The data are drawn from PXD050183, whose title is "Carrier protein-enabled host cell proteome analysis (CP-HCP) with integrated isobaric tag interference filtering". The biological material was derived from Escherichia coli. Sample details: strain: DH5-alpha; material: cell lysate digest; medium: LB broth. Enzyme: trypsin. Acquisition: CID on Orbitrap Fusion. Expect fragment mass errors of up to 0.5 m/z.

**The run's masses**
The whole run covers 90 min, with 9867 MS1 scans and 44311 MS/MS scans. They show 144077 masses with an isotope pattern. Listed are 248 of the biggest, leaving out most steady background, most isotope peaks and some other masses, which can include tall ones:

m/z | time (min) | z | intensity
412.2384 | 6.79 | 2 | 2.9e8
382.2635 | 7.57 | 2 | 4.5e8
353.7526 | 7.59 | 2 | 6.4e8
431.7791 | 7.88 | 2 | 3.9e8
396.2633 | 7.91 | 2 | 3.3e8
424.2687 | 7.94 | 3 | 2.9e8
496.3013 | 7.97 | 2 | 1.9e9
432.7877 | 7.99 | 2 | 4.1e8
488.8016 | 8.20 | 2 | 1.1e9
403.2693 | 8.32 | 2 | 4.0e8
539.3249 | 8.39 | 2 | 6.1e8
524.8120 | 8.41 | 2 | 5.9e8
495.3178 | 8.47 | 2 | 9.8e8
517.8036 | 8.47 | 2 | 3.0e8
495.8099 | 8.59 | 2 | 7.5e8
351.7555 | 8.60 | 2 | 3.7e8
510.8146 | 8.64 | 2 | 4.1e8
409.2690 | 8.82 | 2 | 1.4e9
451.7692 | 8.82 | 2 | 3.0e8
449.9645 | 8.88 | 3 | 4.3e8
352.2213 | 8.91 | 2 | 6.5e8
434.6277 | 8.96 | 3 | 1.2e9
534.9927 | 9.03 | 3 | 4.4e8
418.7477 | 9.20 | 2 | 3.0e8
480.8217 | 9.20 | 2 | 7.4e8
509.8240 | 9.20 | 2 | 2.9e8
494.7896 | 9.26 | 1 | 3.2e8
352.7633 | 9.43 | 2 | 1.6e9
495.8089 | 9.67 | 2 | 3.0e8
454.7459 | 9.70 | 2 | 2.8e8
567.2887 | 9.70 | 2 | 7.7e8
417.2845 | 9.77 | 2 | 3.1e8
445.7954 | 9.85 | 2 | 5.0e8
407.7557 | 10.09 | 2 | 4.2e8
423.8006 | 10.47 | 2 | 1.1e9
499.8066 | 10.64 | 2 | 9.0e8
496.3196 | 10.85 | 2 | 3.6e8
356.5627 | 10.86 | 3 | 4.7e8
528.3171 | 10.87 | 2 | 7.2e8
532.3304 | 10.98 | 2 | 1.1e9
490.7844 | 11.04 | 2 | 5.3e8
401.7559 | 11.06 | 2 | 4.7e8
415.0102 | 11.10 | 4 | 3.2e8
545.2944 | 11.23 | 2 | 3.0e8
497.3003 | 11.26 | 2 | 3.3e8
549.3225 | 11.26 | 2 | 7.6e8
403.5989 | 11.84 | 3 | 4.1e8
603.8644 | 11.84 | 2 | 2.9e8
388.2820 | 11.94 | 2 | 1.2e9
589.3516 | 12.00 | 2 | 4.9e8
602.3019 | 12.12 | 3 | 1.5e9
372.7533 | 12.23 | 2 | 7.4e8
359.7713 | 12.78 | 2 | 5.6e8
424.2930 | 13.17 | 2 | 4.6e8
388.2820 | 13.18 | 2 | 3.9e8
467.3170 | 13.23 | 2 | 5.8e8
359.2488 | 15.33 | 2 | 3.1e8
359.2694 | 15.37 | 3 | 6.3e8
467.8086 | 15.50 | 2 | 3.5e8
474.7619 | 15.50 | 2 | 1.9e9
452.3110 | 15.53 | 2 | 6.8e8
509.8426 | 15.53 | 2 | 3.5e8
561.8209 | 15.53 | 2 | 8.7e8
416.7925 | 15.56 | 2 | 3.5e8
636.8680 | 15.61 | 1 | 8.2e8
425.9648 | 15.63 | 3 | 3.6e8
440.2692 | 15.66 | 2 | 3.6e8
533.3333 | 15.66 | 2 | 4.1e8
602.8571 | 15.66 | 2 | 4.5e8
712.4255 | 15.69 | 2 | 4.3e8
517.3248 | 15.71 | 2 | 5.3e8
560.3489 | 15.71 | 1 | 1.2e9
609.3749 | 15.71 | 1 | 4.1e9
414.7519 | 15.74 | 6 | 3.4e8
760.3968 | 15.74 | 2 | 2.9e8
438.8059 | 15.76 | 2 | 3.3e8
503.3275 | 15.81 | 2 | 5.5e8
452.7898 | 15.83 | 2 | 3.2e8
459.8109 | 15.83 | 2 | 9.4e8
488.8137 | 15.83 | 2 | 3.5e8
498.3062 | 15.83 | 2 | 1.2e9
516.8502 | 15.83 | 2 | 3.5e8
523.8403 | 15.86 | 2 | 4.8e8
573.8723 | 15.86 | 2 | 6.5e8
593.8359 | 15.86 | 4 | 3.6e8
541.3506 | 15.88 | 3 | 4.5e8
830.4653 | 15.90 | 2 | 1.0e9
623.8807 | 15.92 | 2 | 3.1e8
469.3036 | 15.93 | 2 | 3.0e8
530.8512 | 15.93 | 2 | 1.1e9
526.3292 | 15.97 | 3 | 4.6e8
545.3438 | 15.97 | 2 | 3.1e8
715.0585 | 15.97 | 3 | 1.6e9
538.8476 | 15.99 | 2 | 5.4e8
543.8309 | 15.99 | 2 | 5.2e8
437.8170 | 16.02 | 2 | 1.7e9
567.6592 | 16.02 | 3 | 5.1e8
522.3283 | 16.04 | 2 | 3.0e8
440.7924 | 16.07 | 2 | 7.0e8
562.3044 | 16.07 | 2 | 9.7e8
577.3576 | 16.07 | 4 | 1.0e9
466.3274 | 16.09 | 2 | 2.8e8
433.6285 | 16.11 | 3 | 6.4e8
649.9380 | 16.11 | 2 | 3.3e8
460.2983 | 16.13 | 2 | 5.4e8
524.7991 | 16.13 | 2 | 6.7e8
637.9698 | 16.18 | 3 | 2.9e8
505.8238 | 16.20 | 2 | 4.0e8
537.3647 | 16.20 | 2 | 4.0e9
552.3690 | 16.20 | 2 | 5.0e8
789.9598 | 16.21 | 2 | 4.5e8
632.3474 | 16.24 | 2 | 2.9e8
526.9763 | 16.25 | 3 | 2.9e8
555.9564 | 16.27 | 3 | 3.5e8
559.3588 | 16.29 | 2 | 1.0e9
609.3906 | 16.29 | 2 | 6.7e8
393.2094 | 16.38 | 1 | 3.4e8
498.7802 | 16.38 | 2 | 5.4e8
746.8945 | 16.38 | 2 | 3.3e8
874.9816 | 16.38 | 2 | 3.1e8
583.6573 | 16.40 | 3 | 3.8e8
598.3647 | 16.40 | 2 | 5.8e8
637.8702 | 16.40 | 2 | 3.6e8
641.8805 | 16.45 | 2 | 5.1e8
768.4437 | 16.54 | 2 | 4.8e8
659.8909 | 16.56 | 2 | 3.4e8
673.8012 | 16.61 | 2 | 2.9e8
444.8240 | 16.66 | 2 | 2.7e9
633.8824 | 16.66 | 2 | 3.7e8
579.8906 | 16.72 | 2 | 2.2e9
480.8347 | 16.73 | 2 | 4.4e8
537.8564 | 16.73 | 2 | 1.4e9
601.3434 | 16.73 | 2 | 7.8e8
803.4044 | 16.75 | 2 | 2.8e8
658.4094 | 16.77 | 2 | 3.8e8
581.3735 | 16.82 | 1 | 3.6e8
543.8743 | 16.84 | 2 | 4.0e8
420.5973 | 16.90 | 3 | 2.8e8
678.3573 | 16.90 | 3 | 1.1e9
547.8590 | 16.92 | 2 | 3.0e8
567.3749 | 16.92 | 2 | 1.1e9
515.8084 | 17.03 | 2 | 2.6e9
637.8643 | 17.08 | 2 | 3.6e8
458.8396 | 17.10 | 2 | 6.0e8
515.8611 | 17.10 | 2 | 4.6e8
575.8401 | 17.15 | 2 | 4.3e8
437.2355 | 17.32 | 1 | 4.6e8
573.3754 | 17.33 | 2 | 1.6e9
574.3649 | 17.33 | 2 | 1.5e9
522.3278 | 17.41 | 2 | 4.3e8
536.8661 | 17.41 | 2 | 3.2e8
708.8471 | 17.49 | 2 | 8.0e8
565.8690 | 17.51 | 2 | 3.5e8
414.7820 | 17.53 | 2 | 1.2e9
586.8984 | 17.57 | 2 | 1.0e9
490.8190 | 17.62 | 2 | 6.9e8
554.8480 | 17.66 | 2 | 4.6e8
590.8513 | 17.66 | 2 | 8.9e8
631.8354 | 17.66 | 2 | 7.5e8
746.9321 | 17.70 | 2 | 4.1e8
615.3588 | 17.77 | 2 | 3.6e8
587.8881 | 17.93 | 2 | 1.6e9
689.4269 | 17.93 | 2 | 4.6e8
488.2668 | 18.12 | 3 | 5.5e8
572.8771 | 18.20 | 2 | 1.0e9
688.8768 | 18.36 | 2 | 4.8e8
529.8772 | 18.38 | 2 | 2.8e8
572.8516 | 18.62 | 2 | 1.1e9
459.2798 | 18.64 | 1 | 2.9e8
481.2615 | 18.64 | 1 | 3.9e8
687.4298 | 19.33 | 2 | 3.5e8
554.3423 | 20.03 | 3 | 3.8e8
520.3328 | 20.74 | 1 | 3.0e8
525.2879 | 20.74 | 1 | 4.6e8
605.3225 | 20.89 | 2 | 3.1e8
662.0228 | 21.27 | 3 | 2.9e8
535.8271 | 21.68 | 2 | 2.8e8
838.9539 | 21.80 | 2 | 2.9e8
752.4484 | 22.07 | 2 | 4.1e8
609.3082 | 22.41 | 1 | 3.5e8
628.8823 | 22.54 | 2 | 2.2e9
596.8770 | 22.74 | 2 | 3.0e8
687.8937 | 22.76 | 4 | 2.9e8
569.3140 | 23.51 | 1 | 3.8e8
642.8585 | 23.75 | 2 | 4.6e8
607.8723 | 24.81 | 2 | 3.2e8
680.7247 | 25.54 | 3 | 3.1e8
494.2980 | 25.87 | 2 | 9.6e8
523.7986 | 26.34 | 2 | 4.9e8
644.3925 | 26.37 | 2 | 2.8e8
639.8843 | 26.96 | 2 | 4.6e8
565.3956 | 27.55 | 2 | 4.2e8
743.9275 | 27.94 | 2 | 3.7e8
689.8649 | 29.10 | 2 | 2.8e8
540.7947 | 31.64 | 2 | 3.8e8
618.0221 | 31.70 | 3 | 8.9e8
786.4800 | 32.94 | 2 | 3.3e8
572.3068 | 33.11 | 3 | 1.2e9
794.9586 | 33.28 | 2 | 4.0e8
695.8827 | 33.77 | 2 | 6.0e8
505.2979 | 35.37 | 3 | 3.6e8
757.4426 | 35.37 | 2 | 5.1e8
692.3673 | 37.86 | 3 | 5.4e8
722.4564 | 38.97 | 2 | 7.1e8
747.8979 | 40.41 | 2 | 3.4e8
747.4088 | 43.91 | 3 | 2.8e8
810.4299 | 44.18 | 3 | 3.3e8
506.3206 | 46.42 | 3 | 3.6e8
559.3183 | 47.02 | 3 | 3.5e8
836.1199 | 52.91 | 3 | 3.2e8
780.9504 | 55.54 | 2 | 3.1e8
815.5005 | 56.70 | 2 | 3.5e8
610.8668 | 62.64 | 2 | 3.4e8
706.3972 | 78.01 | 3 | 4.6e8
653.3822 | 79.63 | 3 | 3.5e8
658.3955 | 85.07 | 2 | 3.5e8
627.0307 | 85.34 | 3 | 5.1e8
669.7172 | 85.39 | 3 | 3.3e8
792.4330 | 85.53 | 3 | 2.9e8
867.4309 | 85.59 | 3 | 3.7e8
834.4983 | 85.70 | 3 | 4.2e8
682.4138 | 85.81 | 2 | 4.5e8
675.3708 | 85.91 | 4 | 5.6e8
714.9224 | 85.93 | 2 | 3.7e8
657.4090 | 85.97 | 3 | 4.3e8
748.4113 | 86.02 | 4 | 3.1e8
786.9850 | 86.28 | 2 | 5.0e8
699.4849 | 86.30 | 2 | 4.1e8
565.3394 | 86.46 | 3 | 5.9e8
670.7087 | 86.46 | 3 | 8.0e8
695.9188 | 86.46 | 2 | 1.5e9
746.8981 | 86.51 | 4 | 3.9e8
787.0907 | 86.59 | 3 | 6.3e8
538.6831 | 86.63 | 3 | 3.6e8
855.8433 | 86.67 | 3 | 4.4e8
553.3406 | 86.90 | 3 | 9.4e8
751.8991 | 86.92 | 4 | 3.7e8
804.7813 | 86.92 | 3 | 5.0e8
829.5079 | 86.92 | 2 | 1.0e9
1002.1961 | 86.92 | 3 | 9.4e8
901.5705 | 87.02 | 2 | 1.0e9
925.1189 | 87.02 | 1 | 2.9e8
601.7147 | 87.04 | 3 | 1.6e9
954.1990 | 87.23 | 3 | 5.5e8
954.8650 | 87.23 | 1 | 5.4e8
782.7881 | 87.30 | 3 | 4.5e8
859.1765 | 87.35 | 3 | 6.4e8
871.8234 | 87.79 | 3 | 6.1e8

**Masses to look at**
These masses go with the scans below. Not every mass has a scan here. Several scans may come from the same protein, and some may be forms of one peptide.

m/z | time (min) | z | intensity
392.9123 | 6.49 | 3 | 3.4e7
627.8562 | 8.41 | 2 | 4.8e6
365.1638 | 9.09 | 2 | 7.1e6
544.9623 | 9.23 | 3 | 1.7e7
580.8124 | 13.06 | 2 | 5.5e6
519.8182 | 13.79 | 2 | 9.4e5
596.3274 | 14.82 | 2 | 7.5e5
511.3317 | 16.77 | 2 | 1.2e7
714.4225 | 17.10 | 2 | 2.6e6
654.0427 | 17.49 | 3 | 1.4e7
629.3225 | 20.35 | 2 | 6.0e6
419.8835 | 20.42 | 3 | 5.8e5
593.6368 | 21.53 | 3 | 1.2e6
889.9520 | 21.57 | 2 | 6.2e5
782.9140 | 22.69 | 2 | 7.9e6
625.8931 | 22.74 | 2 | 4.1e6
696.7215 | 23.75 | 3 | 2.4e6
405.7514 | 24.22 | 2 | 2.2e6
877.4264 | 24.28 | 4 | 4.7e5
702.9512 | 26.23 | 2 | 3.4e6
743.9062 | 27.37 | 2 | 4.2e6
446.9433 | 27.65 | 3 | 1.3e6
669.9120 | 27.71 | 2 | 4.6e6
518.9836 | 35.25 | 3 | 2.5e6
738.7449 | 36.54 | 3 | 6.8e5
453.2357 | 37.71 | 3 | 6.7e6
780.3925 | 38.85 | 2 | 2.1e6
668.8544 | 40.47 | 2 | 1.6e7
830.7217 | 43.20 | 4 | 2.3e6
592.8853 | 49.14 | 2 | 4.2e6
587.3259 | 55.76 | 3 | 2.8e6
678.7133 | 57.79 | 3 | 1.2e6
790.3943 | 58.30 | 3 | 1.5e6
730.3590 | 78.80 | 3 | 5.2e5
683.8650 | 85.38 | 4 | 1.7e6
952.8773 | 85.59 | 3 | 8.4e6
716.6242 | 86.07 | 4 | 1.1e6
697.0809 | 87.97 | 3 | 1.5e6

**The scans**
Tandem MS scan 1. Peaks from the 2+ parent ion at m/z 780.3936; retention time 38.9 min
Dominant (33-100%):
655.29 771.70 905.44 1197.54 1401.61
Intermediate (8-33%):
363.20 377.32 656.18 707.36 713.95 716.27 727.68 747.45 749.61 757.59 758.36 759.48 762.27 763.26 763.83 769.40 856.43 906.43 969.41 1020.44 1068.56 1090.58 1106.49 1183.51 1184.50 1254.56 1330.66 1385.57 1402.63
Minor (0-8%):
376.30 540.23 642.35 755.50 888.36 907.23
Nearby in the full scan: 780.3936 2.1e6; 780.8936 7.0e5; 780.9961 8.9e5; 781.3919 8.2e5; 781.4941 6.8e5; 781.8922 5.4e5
Putative peptide: (tmt)-FYDNSLVEGMR - almost certain, 99%
Protein: Ribosome-binding factor A (rbfA, P0A7G4)
Ion assignments: 363.20 [y3]; 905.44 [y8]; 1020.44 [y9]; 1183.51 [y10]; 377.32 [b1]; 540.23 [b2]; 655.29 [b3]; 769.40 [b4]; 856.43 [b5]; 969.41 [b6]; 1068.56 [b7]; 1197.54 [b8]; 1254.56 [b9]; 1385.57 [b10]; 888.36 [y8-NH3]; 771.70 [p-H2O++]; 656.18 [b3 isotope]; 906.43 [y8 isotope]; 1184.50 [y10 isotope]

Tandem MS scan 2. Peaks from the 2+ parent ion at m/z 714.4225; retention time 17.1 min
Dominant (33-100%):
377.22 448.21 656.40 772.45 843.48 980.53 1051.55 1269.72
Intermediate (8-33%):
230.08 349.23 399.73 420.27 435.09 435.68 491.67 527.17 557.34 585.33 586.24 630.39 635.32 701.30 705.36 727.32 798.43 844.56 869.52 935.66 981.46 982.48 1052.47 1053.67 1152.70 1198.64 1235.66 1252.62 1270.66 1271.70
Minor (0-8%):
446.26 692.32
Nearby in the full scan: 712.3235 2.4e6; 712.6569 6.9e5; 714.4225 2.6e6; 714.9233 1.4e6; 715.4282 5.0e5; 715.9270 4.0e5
Putative peptide: (tmt)-FAHAAAAIAVTR - almost certain, 99%
Protein: Ribokinase (rbsK, P0A9J7)
Ion assignments: 446.26 [y4]; 630.39 [y6]; 701.30 [y7]; 772.45 [y8]; 843.48 [y9]; 980.53 [y10]; 1051.55 [y11]; 377.22 [b1]; 448.21 [b2]; 585.33 [b3]; 656.40 [b4]; 727.32 [b5]; 798.43 [b6]; 399.73 [b6++]; 869.52 [b7]; 982.48 [b8]; 1053.67 [b9]; 1152.70 [b10]; 1235.66 [b11-H2O]; 349.23 [a1]; 420.27 [a2]; 557.34 [a3]; 705.36 [p-H2O++]; 586.24 [b3 isotope]; 844.56 [y9 isotope]; 981.46 [y10 isotope]; 1052.47 [y11 isotope]

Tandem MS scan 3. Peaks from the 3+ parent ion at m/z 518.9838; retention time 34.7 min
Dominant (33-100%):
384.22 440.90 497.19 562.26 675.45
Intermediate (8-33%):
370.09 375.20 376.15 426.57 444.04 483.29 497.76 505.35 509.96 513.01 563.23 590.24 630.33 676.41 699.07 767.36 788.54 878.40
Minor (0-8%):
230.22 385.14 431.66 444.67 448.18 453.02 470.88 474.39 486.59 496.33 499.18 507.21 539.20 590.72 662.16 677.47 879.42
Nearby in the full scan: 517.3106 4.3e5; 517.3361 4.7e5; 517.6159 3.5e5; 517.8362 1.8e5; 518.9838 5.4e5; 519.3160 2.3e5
Putative peptide: (tmt)-AELSHLLGEK(tmt) - almost certain, 99%
Protein: Uncharacterized protein YcbJ (ycbJ, P0AB04)
Ion assignments: 505.35 [y2]; 562.26 [y3]; 675.45 [y4]; 788.54 [y5]; 630.33 [b4]; 767.36 [b5]; 384.22 [b5++]; 440.90 [b6++]; 497.19 [b7++]; 590.24 [b9++]; 375.20 [b5-H2O++]; 513.01 [p-H2O+++]; 676.41 [y4 isotope]

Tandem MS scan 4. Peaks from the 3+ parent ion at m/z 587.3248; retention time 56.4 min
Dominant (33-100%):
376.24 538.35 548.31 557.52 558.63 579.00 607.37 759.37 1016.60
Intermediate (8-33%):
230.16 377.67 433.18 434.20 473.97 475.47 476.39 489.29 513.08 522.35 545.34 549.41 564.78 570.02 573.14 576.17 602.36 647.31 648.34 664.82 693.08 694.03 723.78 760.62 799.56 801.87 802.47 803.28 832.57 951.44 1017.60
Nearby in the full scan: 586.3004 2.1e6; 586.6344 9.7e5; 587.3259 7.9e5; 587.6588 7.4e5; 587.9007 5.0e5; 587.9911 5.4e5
Putative peptide: (tmt)-ATGWSAFYVDGK(tmt) - highly likely, 90%
Protein: DNA topoisomerase 1 (topA, P06612)
Ion assignments: 376.24 [y1]; 433.18 [y2]; 548.31 [y3]; 647.31 [y4]; 803.28 [b6]; 557.52 [b8++]; 664.82 [b10++]; 693.08 [b11++]

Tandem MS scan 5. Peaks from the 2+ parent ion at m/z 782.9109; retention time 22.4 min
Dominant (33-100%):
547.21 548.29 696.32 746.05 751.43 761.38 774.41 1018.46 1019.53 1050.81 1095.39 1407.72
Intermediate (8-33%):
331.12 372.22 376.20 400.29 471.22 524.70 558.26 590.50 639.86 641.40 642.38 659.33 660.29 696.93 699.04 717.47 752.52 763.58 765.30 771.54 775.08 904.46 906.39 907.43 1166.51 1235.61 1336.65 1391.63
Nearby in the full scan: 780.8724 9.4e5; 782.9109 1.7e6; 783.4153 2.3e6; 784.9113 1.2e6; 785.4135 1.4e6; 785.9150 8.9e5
Putative peptide: (tmt)-GLASTPFDSEGVR - almost certain, 99%
Protein: Metalloprotease PmbA (pmbA, P0AFK1)
Ion assignments: 331.12 [y3]; 547.21 [y5]; 906.39 [y8]; 639.86 [y12++]; 400.29 [b2]; 471.22 [b3]; 558.26 [b4]; 659.33 [b5]; 1018.46 [b8]; 641.40 [b5-H2O]; 372.22 [a2]

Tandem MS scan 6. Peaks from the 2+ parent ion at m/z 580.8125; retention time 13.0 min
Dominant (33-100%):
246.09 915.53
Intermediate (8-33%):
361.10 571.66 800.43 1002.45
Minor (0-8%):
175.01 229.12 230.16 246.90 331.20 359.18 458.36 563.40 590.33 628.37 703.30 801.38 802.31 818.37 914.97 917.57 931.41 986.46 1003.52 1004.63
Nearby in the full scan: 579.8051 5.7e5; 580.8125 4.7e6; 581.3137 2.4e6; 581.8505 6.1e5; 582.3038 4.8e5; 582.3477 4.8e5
Putative peptide: (tmt)-EVIGGDDAR - almost certain, 99%
Protein: DNA topoisomerase 1 (topA, P06612)
Ion assignments: 175.01 [y1]; 246.09 [y2]; 361.10 [y3]; 703.30 [y7]; 802.31 [y8]; 359.18 [b1]; 628.37 [b4]; 800.43 [b6]; 915.53 [b7]; 986.46 [b8]; 229.12 [y2-NH3]; 331.20 [a1]; 571.66 [p-H2O++]; 801.38 [b6 isotope]

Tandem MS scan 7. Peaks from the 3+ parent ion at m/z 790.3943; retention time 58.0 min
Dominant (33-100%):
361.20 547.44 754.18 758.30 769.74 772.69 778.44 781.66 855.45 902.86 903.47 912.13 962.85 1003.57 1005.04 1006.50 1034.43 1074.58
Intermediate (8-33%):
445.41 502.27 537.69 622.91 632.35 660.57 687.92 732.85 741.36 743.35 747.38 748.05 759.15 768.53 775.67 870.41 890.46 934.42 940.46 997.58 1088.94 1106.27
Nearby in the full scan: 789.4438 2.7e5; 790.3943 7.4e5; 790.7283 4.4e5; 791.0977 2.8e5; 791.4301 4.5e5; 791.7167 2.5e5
Putative peptide: (tmt)-SGANIAFIAC(cam)TGDDSIGESVR - almost certain, 99%
Protein: Ribokinase (rbsK, P0A9J7)
Ion assignments: 361.20 [y3]; 547.44 [y5]; 747.38 [y7]; 1034.43 [y10]; 962.85 [y18++]; 743.35 [b6]; 890.46 [b7]; 1003.57 [b8]; 502.27 [b8++]; 1074.58 [b9]; 754.18 [b13++]; 855.45 [b15++]; 912.13 [b16++]; 940.46 [b17++]; 1005.04 [b18++]; 687.92 [b12-H2O++]; 1088.94 [b20-H2O++]

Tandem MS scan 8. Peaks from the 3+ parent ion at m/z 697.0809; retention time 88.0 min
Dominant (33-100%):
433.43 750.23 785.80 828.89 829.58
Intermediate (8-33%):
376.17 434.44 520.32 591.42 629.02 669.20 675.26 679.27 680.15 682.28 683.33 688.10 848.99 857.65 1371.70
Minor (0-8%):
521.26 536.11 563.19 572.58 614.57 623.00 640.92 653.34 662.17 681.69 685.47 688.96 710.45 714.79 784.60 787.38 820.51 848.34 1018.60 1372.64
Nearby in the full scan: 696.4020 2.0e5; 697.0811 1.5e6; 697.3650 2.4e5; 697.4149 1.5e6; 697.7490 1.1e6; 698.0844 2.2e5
Putative peptide: (tmt)-ILEEAVSTALELASGK(tmt) - highly likely, 90%
Protein: Metalloprotease PmbA (pmbA, P0AFK1)
Ion assignments: 376.17 [y1]; 433.43 [y2]; 520.32 [y3]; 591.42 [y4]; 653.34 [y11++]; 572.58 [b9++]; 629.02 [b10++]; 750.23 [b12++]; 785.80 [b13++]; 828.89 [b14++]; 857.65 [b15++]; 434.44 [y2 isotope]; 521.26 [y3 isotope]

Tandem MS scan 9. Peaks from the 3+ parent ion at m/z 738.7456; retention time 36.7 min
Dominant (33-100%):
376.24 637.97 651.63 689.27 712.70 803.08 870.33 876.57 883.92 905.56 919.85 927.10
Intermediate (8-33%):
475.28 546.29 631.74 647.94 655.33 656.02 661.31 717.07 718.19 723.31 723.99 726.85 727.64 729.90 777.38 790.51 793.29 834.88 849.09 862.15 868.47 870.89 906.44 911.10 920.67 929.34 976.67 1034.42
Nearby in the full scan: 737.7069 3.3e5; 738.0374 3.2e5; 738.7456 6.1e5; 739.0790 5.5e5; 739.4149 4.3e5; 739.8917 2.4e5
Putative peptide: VYVTFLNDK(tmt)DEDAVK(tmt) - almost certain, 99%
Protein: Ribosome-binding factor A (rbfA, P0A7G4)
Ion assignments: 376.24 [y1]; 475.28 [y2]; 546.29 [y3]; 661.31 [y4]; 790.51 [y5]; 905.56 [y6]; 631.74 [y7++]; 689.27 [y8++]; 803.08 [y10++]; 876.57 [y11++]; 927.10 [y12++]; 976.67 [y13++]; 651.63 [y13+++]; 723.31 [b6]; 655.33 [b9++]; 712.70 [b10++]; 777.38 [b11++]; 834.88 [b12++]; 870.33 [b13++]; 919.85 [b14++]; 911.10 [b14-H2O++]; 906.44 [y6 isotope]

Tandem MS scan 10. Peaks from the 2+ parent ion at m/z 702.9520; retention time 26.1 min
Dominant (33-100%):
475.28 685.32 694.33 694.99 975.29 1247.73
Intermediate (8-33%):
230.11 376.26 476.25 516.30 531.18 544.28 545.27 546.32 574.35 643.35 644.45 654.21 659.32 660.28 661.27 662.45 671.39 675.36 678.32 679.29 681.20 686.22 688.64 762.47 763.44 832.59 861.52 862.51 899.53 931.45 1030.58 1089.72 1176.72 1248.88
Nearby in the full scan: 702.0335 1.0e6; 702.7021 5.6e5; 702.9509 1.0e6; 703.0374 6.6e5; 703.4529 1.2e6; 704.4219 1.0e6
Putative peptide: (tmt)-SNLVTSVVK(tmt) - almost certain, 99%
Protein: Ribosome-binding factor A (rbfA, P0A7G4)
Ion assignments: 376.26 [y1]; 475.28 [y2]; 574.35 [y3]; 661.27 [y4]; 762.47 [y5]; 861.52 [y6]; 544.28 [b3]; 643.35 [b4]; 644.45 [y4-NH3]; 516.30 [a3]; 694.33 [p-H2O++]; 476.25 [y2 isotope]

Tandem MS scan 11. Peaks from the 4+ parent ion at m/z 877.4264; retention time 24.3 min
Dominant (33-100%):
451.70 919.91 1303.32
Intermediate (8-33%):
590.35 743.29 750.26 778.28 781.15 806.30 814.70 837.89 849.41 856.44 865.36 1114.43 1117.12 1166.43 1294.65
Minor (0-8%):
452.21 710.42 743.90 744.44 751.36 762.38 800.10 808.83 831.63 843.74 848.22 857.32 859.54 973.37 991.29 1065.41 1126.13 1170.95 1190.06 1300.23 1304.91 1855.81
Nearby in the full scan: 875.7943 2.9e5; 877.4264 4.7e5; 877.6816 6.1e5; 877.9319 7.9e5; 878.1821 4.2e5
Putative peptide: (tmt)-AEK(tmt)DPEEGGMRPNQMVLTSIDC(cam)PTC(cam)GR - highly likely, 90%
Protein: DNA topoisomerase 1 (topA, P06612)
Ion assignments: 590.35 [y5]; 750.26 [y6]; 865.36 [y7]; 1065.41 [y9]; 1166.43 [y10]; 1190.06 [y21++]; 1303.32 [y23++]; 451.70 [b4++]; 710.42 [b15+++]; 1114.43 [b16++]; 1170.95 [b17++]; 781.15 [b17+++]; 814.70 [b18+++]; 843.74 [b19+++]; 919.91 [b21+++]; 848.22 [y7-NH3]; 837.89 [b19-H2O+++]; 751.36 [y6 isotope]

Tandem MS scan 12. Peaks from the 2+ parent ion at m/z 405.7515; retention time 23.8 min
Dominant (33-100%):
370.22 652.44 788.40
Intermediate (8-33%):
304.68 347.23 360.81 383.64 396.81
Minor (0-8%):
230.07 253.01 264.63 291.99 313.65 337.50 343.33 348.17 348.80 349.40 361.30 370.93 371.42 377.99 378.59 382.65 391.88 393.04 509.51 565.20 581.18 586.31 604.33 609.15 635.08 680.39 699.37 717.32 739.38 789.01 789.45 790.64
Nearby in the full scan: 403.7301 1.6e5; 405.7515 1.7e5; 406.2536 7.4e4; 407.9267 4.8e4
Putative peptide: no reliable match

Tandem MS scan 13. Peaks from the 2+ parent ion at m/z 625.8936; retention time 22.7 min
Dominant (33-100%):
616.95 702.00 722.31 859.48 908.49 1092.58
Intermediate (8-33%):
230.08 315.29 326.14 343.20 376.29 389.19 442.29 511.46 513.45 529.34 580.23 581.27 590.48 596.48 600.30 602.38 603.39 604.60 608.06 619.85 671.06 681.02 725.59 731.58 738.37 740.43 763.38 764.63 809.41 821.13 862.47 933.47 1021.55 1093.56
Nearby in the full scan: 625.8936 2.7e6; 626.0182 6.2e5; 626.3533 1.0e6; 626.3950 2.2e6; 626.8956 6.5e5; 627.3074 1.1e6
Putative peptide: (tmt)-IVALNPAPAR - almost certain, 98%
Protein: Ribokinase (rbsK, P0A9J7)
Ion assignments: 738.37 [y7]; 809.41 [y8]; 908.49 [y9]; 442.29 [b2]; 513.45 [b3]; 740.43 [b5]; 326.14 [y3-NH3]; 315.29 [a1]; 343.20 [y3 or b1]; 616.95 [p-H2O++]

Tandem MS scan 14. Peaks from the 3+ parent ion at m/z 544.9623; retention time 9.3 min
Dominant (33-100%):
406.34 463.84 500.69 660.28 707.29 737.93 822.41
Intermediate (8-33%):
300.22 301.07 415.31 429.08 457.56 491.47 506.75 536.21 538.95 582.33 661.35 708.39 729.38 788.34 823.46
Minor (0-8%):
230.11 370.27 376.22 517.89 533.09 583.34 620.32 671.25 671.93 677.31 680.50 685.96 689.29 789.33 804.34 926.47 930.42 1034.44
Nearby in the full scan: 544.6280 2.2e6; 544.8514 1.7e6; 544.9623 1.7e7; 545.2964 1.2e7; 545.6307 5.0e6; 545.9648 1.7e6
Putative peptide: (tmt)-RVNPDDSK(tmt)ED - almost certain, 99%
Protein: Ribosome-binding factor A (rbfA, P0A7G4)
Ion assignments: 620.32 [y3]; 707.29 [y4]; 822.41 [y5]; 1034.44 [y7]; 517.89 [y7++]; 300.22 [b3++]; 406.34 [b5++]; 926.47 [b6]; 463.84 [b6++]; 685.96 [b8++]; 500.69 [b9+++]; 689.29 [y4-H2O]; 804.34 [y5-H2O]; 582.33 [b3-NH3]; 457.56 [b8+++ or a2]; 538.95 [p-H2O+++]; 583.34 [b3-NH3 isotope]; 708.39 [y4 isotope]; 823.46 [y5 isotope]

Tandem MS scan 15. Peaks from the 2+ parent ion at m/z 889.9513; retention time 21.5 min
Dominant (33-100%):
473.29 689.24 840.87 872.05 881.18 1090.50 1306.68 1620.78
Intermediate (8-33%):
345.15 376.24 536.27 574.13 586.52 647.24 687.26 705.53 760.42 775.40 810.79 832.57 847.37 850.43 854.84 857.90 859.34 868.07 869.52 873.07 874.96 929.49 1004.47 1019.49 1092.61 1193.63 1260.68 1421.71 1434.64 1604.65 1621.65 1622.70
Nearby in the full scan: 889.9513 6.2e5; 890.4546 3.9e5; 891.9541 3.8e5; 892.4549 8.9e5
Putative peptide: (tmt)-DSTNLSQDAVNMVR - almost certain, 99%
Protein: DNA topoisomerase 1 (topA, P06612)
Ion assignments: 689.24 [y6]; 1019.49 [y9]; 1434.64 [y13]; 345.15 [b1]; 647.24 [b4]; 760.42 [b5]; 847.37 [b6]; 1090.50 [b8]; 1260.68 [b10]; 1604.65 [b13]; 881.18 [p-H2O++]

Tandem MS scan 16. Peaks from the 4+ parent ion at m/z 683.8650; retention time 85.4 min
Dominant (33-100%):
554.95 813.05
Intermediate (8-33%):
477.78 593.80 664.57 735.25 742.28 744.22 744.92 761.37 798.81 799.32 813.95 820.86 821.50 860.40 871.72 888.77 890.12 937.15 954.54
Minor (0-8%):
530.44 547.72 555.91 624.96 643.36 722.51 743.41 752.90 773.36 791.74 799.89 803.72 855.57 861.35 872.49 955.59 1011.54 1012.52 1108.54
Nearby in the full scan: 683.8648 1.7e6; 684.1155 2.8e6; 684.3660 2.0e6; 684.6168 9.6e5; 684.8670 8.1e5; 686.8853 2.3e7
Putative peptide: (tmt)-PTIYGVMTHEEHPGPDVLLLER - almost certain, 99%
Protein: Uncharacterized protein YcbJ (ycbJ, P0AB04)
Ion assignments: 643.36 [y5]; 742.28 [y6]; 954.54 [y8]; 477.78 [y8++]; 1011.54 [y9]; 1108.54 [y10]; 554.95 [y10++]; 820.86 [y14++]; 871.72 [y15++]; 937.15 [y16++]; 761.37 [b5]; 860.40 [b6]; 744.22 [b11++]; 813.05 [b12++]; 890.12 [b14++]; 593.80 [b14+++]; 664.57 [b16+++]; 735.25 [b18+++ or b11-H2O++]; 955.59 [y8 isotope]

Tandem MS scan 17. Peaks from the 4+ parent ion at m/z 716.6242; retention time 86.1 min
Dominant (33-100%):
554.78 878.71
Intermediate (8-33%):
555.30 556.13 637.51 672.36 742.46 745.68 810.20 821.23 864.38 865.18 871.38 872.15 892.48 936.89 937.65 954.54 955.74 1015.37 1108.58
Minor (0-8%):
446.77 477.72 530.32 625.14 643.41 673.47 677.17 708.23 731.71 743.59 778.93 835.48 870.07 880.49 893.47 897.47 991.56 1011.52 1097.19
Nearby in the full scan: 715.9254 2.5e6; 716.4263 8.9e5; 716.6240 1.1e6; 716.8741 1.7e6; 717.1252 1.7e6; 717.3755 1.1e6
Relative to scan 16, the neutral mass is about 131.04 Da heavier. The peaks in common include that scan's y8, y8++, y9, y10, y10++, y14++, y15++ and y16++. Shifted by that mass, divided by the ion's charge: scan 16's b5 to 892.48 (b6 here), b6 to 991.56 (b7 here), b11++ to 810.20 (b12++ here), b12++ to 878.71 (b13++ here), b14+++ to 637.51 (b15+++ here).
Putative peptide: (tmt)-MPTIYGVMTHEEHPGPDVLLLER - almost certain, 99%
Protein: Uncharacterized protein YcbJ (ycbJ, P0AB04)
Ion assignments: 530.32 [y4]; 643.41 [y5]; 742.46 [y6]; 954.54 [y8]; 477.72 [y8++]; 1011.52 [y9]; 1108.58 [y10]; 554.78 [y10++]; 821.23 [y14++]; 871.38 [y15++]; 936.89 [y16++]; 1015.37 [y18++]; 672.36 [b4]; 835.48 [b5]; 892.48 [b6]; 991.56 [b7]; 745.68 [b11++]; 810.20 [b12++]; 878.71 [b13++]; 637.51 [b15+++]; 673.47 [b4 isotope]; 893.47 [b6 isotope]

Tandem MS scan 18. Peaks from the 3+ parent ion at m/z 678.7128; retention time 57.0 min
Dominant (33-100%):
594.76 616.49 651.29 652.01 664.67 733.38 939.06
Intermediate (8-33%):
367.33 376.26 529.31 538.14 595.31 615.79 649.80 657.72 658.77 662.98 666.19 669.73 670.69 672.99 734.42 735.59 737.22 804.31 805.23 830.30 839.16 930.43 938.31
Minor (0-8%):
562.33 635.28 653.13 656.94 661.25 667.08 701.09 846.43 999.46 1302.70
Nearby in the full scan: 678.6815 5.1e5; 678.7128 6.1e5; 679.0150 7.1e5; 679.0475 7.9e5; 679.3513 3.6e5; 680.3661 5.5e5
Putative peptide: (tmt)-SNIQC(cam)GSVLLPEMK(tmt) - about even, 60%
Protein: Metalloprotease PmbA (pmbA, P0AFK1), if the peptide is right
Ion assignments: 376.26 [y1]; 733.38 [y4]; 367.33 [y4++]; 846.43 [y5]; 538.14 [b8++]; 594.76 [b9++]; 651.29 [b10++]; 830.30 [b13++]; 529.31 [b8-H2O++]; 734.42 [y4 isotope]

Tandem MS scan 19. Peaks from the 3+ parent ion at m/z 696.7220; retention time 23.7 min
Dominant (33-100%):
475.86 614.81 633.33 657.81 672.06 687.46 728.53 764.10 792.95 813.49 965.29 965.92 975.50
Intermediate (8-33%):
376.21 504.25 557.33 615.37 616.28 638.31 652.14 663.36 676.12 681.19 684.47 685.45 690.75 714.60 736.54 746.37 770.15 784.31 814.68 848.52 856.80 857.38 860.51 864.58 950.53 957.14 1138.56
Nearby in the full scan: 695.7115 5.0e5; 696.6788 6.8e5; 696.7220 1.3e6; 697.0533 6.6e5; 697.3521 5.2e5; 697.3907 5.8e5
Putative peptide: (tmt)-EILVEHYDNIEQK(tmt) - almost certain, 99%
Protein: Proline/betaine transporter (proP, P0C0L8)
Ion assignments: 376.21 [y1]; 504.25 [y2]; 633.33 [y3]; 746.37 [y4]; 860.51 [y5]; 975.50 [y6]; 1138.56 [y7]; 638.31 [y8++]; 684.47 [b4]; 813.49 [b5]; 950.53 [b6]; 475.86 [b6++]; 614.81 [b8++]; 672.06 [b9++]; 728.53 [b10++]; 792.95 [b11++]; 857.38 [b12++]; 557.33 [a3 or b7++]; 690.75 [p-H2O+++]; 814.68 [b5 isotope]

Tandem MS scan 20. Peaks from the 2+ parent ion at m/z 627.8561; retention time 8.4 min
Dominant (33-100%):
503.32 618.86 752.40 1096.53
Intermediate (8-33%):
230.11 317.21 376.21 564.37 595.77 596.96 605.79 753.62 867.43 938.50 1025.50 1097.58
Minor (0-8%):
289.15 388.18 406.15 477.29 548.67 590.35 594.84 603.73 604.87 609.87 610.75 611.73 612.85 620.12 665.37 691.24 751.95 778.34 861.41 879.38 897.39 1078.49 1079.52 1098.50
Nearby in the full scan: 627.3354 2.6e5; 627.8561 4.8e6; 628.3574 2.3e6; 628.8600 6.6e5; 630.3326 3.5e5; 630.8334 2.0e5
Putative peptide: (tmt)-SADSTSTK(tmt) - almost certain, 99%
Protein: DNA topoisomerase 1 (topA, P06612)
Ion assignments: 376.21 [y1]; 477.29 [y2]; 564.37 [y3]; 665.37 [y4]; 752.40 [y5]; 867.43 [y6]; 938.50 [y7]; 317.21 [b1]; 388.18 [b2]; 503.32 [b3]; 590.35 [b4]; 691.24 [b5]; 778.34 [b6]; 879.38 [b7]; 861.41 [b7-H2O]; 289.15 [a1]; 618.86 [p-H2O++]

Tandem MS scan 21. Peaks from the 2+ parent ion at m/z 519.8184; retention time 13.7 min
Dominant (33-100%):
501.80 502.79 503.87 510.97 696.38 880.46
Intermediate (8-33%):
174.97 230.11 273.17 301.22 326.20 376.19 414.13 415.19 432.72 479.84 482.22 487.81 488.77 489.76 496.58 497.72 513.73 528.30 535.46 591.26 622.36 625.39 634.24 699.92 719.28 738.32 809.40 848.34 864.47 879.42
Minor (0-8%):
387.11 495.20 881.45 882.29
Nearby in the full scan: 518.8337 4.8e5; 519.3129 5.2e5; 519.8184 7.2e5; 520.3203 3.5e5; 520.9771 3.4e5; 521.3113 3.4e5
Relative to scan 13, the neutral mass is about 212.15 Da lighter. Shared peaks include scan 13's y7. Shifted by that mass: scan 13's b3 to 301.22 (b1 here), b5 to 528.30 (b3 here).
Putative peptide: (tmt)-ALNPAPAR - almost certain, 99%
Protein: Ribokinase (rbsK, P0A9J7)
Ion assignments: 174.97 [y1]; 738.32 [y7]; 301.22 [b1]; 528.30 [b3]; 696.38 [b5]; 864.47 [b7]; 326.20 [y3-NH3]; 273.17 [a1]; 414.13 [y4 or b2]; 625.39 [y6 or b4]; 510.97 [p-H2O++]

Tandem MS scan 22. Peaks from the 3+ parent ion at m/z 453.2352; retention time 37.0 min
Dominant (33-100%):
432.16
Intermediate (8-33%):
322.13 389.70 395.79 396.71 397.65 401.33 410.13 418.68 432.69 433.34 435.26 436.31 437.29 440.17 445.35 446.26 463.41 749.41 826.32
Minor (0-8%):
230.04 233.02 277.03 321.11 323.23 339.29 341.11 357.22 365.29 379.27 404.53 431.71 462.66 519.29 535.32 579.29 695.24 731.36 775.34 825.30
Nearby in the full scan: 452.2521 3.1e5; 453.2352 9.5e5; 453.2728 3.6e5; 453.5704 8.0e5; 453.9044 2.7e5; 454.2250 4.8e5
Putative peptide: unassigned

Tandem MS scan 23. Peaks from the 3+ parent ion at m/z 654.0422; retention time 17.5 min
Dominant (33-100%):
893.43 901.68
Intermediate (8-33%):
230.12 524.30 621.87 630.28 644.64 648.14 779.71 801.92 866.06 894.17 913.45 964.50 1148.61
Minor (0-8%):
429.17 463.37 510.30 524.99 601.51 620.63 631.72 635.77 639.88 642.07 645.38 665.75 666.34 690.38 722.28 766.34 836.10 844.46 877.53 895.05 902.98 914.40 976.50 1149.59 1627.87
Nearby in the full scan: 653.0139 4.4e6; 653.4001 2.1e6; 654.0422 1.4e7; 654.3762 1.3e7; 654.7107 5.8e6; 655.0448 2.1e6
Putative peptide: (tmt)-QAFNK(tmt)PGELNIDR - almost certain, 99%
Protein: DNA topoisomerase 1 (topA, P06612)
Ion assignments: 630.28 [y5]; 913.45 [y8]; 635.77 [y9++]; 766.34 [y11++]; 801.92 [y12++]; 429.17 [b2]; 690.38 [b4]; 524.30 [b5++]; 601.51 [b7++]; 665.75 [b8++]; 722.28 [b9++]; 779.71 [b10++]; 836.10 [b11++]; 893.43 [b12++]; 648.14 [p-H2O+++]; 914.40 [y8 isotope]

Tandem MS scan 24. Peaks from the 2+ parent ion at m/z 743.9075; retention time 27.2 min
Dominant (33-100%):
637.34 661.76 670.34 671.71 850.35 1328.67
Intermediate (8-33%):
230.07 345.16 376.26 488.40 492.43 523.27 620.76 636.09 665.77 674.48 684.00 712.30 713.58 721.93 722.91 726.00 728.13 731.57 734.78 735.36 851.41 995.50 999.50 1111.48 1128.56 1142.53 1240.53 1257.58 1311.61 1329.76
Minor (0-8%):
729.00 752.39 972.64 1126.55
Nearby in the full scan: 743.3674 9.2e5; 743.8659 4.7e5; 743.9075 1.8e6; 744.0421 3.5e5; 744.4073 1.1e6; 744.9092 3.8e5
Putative peptide: (tmt)-DFGSVDNFK(tmt) - almost certain, 99%
Protein: Superoxide dismutase [Mn] (sodA, P66828)
Ion assignments: 376.26 [y1]; 523.27 [y2]; 637.34 [y3]; 752.39 [y4]; 851.41 [y5]; 995.50 [y7]; 1142.53 [y8]; 345.16 [b1]; 850.35 [b6]; 1111.48 [b8]; 734.78 [p-H2O++]

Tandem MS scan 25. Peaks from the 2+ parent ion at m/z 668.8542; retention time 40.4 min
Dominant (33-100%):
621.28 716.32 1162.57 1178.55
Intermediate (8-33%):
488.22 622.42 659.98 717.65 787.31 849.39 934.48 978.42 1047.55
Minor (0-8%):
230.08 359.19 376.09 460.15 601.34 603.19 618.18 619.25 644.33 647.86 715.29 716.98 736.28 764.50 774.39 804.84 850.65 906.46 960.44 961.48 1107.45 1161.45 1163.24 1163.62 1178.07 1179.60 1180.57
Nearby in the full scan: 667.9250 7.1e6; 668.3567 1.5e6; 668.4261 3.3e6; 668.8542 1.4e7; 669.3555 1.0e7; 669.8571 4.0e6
Putative peptide: (tmt)-EEIDAFLDR - almost certain, 99%
Protein: Ribokinase (rbsK, P0A9J7)
Ion assignments: 621.28 [y5]; 736.28 [y6]; 849.39 [y7]; 978.42 [y8]; 359.19 [b1]; 488.22 [b2]; 601.34 [b3]; 716.32 [b4]; 787.31 [b5]; 934.48 [b6]; 1047.55 [b7]; 1162.57 [b8]; 603.19 [y5-H2O]; 960.44 [y8-H2O]; 961.48 [y8-NH3]; 460.15 [a2]; 906.46 [a6]; 659.98 [p-H2O++]; 622.42 [y5 isotope]

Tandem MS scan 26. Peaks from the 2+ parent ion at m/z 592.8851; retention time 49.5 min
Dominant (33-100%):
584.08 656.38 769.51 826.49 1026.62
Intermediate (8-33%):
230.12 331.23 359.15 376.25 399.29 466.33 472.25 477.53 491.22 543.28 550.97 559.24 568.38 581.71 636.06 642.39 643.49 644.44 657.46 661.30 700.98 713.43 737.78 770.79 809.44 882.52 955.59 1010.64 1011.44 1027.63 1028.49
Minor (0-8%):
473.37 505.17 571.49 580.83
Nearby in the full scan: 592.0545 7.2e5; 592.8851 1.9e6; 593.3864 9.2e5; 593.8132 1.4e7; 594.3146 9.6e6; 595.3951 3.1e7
Putative peptide: (tmt)-EIALILQR - almost certain, 99%
Protein: Ribosome-binding factor A (rbfA, P0A7G4)
Ion assignments: 642.39 [y5]; 713.43 [y6]; 826.49 [y7]; 359.15 [b1]; 472.25 [b2]; 543.28 [b3]; 656.38 [b4]; 769.51 [b5]; 882.52 [b6]; 1010.64 [b7]; 809.44 [y7-NH3]; 331.23 [a1]; 584.08 [p-H2O++]; 657.46 [b4 isotope]

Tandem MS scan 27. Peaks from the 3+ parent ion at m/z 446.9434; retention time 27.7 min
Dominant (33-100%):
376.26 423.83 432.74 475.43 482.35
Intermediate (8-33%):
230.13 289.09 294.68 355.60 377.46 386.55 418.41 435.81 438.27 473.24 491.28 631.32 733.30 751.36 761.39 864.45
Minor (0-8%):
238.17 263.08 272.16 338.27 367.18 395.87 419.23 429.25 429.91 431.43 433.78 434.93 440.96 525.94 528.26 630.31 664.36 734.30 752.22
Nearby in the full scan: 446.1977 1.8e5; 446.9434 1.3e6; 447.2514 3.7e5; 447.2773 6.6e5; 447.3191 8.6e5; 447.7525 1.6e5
Putative peptide: (tmt)-FSEASLVK(tmt) - almost certain, 99%
Protein: DNA topoisomerase 1 (topA, P06612)
Ion assignments: 376.26 [y1]; 475.43 [y2]; 238.17 [y2++]; 294.68 [y3++]; 338.27 [y4++]; 438.27 [y6++]; 664.36 [b4]; 751.36 [b5]; 864.45 [b6]; 432.74 [b6++]; 429.25 [y6-H2O++]; 733.30 [b5-H2O]; 367.18 [b5-H2O++]; 423.83 [b6-H2O++]; 440.96 [p-H2O+++]; 377.46 [y1 isotope]; 734.30 [b5-H2O isotope]; 752.22 [b5 isotope]

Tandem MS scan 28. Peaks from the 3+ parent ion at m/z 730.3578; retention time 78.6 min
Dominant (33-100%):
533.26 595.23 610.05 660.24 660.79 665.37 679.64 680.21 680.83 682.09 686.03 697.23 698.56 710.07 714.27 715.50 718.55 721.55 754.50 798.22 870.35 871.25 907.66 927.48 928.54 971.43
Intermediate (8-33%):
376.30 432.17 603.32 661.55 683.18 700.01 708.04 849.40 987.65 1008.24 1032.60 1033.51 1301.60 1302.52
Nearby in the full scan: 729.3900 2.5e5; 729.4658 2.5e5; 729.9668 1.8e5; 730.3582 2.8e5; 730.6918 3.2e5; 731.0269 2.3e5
Putative peptide: (tmt)-LPTGVGYDWTGMSYQER - almost certain, 99%
Protein: Multidrug efflux pump subunit AcrB (acrB, P31224)
Ion assignments: 432.17 [y3]; 595.23 [y4]; 682.09 [y5]; 870.35 [y7]; 971.43 [y8]; 718.55 [y11++]; 697.23 [b5]; 1032.60 [b8]; 610.05 [b9++]; 660.24 [b10++]; 798.22 [b13++]; 1008.24 [b16++]; 754.50 [b6 or b12++]; 683.18 [y5 isotope]; 871.25 [y7 isotope]

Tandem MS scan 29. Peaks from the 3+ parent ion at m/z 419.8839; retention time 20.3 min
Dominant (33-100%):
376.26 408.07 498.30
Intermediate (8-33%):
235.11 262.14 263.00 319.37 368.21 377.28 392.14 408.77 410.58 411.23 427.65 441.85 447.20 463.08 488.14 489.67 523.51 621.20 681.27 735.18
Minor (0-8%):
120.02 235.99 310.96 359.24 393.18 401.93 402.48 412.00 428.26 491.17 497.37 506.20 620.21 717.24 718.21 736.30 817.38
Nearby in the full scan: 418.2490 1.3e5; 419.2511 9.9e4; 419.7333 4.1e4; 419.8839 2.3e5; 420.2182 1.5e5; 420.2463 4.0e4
Compared with scan 24, the neutral mass is about 229.17 Da lighter. Recurring here: scan 24's y1 and y2. Shifted by that mass: scan 24's b6 to 621.20.
Putative peptide: DFGSVDNFK(tmt) - almost certain, 99%
Protein: Superoxide dismutase [Mn] (sodA, P66828)
Ion assignments: 376.26 [y1]; 523.51 [y2]; 262.14 [y2++]; 319.37 [y3++]; 498.30 [y7++]; 263.00 [b2]; 506.20 [b5]; 621.20 [b6]; 735.18 [b7]; 441.85 [b8++]; 488.14 [b5-H2O]; 717.24 [b7-H2O]; 235.11 [a2]; 120.02 [imm. F]; 377.28 [y1 isotope]; 736.30 [b7 isotope]

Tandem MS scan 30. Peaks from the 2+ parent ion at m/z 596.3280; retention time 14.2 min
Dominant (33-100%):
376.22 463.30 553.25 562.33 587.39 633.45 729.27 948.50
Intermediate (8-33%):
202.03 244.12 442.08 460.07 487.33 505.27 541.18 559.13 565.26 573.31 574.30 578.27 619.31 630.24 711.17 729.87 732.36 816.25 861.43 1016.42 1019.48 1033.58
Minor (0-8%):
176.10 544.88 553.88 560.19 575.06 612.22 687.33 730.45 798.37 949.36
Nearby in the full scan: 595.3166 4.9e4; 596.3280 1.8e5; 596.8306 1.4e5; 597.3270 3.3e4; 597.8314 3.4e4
Putative peptide: SDGAEVAVSK(tmt) - almost certain, 99%
Protein: Metalloprotease PmbA (pmbA, P0AFK1)
Ion assignments: 376.22 [y1]; 463.30 [y2]; 562.33 [y3]; 633.45 [y4]; 732.36 [y5]; 861.43 [y6]; 553.25 [y9++]; 460.07 [b5]; 559.13 [b6]; 630.24 [b7]; 729.27 [b8]; 816.25 [b9]; 442.08 [b5-H2O]; 541.18 [b6-H2O]; 612.22 [b7-H2O]; 798.37 [b9-H2O]; 587.39 [p-H2O++]; 560.19 [b6 isotope]

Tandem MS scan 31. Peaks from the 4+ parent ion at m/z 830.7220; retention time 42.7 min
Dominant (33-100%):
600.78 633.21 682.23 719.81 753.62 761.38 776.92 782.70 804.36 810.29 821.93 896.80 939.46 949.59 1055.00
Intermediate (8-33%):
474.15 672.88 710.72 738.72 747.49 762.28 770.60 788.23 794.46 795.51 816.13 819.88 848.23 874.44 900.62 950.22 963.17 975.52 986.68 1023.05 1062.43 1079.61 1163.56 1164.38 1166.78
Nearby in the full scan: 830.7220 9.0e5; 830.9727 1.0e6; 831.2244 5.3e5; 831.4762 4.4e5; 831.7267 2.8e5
Putative peptide: (tmt)-EDK(tmt)PTTSK(tmt)PGAPFITSTLQQAASTR - almost certain, 99%
Protein: DNA topoisomerase 1 (topA, P06612)
Ion assignments: 633.21 [y6]; 761.38 [y7]; 874.44 [y8]; 975.52 [y9]; 1062.43 [y10]; 1163.56 [y11]; 474.15 [b2]; 1023.05 [b13++]; 682.23 [b13+++]; 1079.61 [b14++]; 719.81 [b14+++]; 753.62 [b15+++]; 782.70 [b16+++]; 896.80 [b19+++]; 939.46 [b20+++]; 963.17 [b21+++]; 986.68 [b22+++]; 1164.38 [b16-H2O++]; 816.13 [y16-H2O++ or b17+++]; 900.62 [b11++ or a4]; 762.28 [y7 isotope]

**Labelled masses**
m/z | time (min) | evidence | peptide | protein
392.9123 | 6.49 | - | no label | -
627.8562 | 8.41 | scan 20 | (tmt)-SADSTSTK(tmt) | topA
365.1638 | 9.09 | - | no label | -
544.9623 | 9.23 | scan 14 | (tmt)-RVNPDDSK(tmt)ED | rbfA
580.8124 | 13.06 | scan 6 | (tmt)-EVIGGDDAR | topA
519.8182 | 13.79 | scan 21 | (tmt)-ALNPAPAR | rbsK
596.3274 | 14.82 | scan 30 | SDGAEVAVSK(tmt) | pmbA
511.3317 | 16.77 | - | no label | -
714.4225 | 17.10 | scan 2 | (tmt)-FAHAAAAIAVTR | rbsK
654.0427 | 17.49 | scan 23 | (tmt)-QAFNK(tmt)PGELNIDR | topA
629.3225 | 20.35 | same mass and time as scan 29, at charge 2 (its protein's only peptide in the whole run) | DFGSVDNFK(tmt) | sodA (rests on one peptide)
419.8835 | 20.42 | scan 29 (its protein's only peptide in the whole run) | DFGSVDNFK(tmt) | sodA (rests on one peptide)
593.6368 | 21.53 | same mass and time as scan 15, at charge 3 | (tmt)-DSTNLSQDAVNMVR | topA
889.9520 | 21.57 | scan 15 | (tmt)-DSTNLSQDAVNMVR | topA
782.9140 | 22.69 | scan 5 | (tmt)-GLASTPFDSEGVR | pmbA
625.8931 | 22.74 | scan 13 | (tmt)-IVALNPAPAR | rbsK
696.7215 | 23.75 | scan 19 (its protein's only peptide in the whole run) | (tmt)-EILVEHYDNIEQK(tmt) | proP (rests on one peptide)
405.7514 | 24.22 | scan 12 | no label | -
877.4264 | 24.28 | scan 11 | (tmt)-AEK(tmt)DPEEGGMRPNQMVLTSIDC(cam)PTC(cam)GR | topA
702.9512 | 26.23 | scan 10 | (tmt)-SNLVTSVVK(tmt) | rbfA
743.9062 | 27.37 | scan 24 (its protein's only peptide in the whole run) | (tmt)-DFGSVDNFK(tmt) | sodA (rests on one peptide)
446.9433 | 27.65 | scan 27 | (tmt)-FSEASLVK(tmt) | topA
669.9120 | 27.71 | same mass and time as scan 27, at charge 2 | (tmt)-FSEASLVK(tmt) | topA
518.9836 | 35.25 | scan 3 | (tmt)-AELSHLLGEK(tmt) | ycbJ
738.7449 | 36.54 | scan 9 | VYVTFLNDK(tmt)DEDAVK(tmt) | rbfA
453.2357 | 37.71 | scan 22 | no label | -
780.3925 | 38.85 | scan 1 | (tmt)-FYDNSLVEGMR | rbfA
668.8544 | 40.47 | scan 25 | (tmt)-EEIDAFLDR | rbsK
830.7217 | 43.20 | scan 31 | (tmt)-EDK(tmt)PTTSK(tmt)PGAPFITSTLQQAASTR | topA
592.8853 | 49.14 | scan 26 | (tmt)-EIALILQR | rbfA
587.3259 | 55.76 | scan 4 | (tmt)-ATGWSAFYVDGK(tmt) | topA
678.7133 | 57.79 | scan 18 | (tmt)-SNIQC(cam)GSVLLPEMK(tmt) (uncertain) | pmbA, if the peptide is right
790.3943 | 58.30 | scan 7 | (tmt)-SGANIAFIAC(cam)TGDDSIGESVR | rbsK
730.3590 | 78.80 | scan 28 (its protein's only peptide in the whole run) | (tmt)-LPTGVGYDWTGMSYQER | acrB (rests on one peptide)
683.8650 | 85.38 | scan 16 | (tmt)-PTIYGVMTHEEHPGPDVLLLER | ycbJ
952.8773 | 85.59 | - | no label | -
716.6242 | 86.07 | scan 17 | (tmt)-MPTIYGVMTHEEHPGPDVLLLER | ycbJ
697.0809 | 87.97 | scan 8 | (tmt)-ILEEAVSTALELASGK(tmt) | pmbA

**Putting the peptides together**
- Scans 1, 9, 10, 14 and 26: 5 peptides of Ribosome-binding factor A (rbfA, P0A7G4). These scans cover residues 18-25, 52-66, 98-108, 110-118 and 124-133 of its 133 residues.
- Scans 2, 7, 13, 21 and 25: 5 peptides of Ribokinase (rbsK, P0A9J7). These scans cover residues 54-74, 162-171, 277-288 and 299-307 of its 309 residues.
- Scans 3, 16 and 17: 3 peptides of Uncharacterized protein YcbJ (ycbJ, P0AB04). These scans cover residues 6-15 and 72-94 of its 297 residues.
- Scans 4, 6, 11, 15, 20, 23, 27 and 31: 8 peptides of DNA topoisomerase 1 (topA, P06612). These scans cover residues 47-54, 125-133, 149-161, 272-296, 323-336, 477-484, 578-604 and 848-859 of its 865 residues.
- Scans 5, 8 and 30: 3 peptides of Metalloprotease PmbA (pmbA, P0AFK1). These scans cover residues 17-42 and 300-312 of its 450 residues. Scan 18 may belong here too.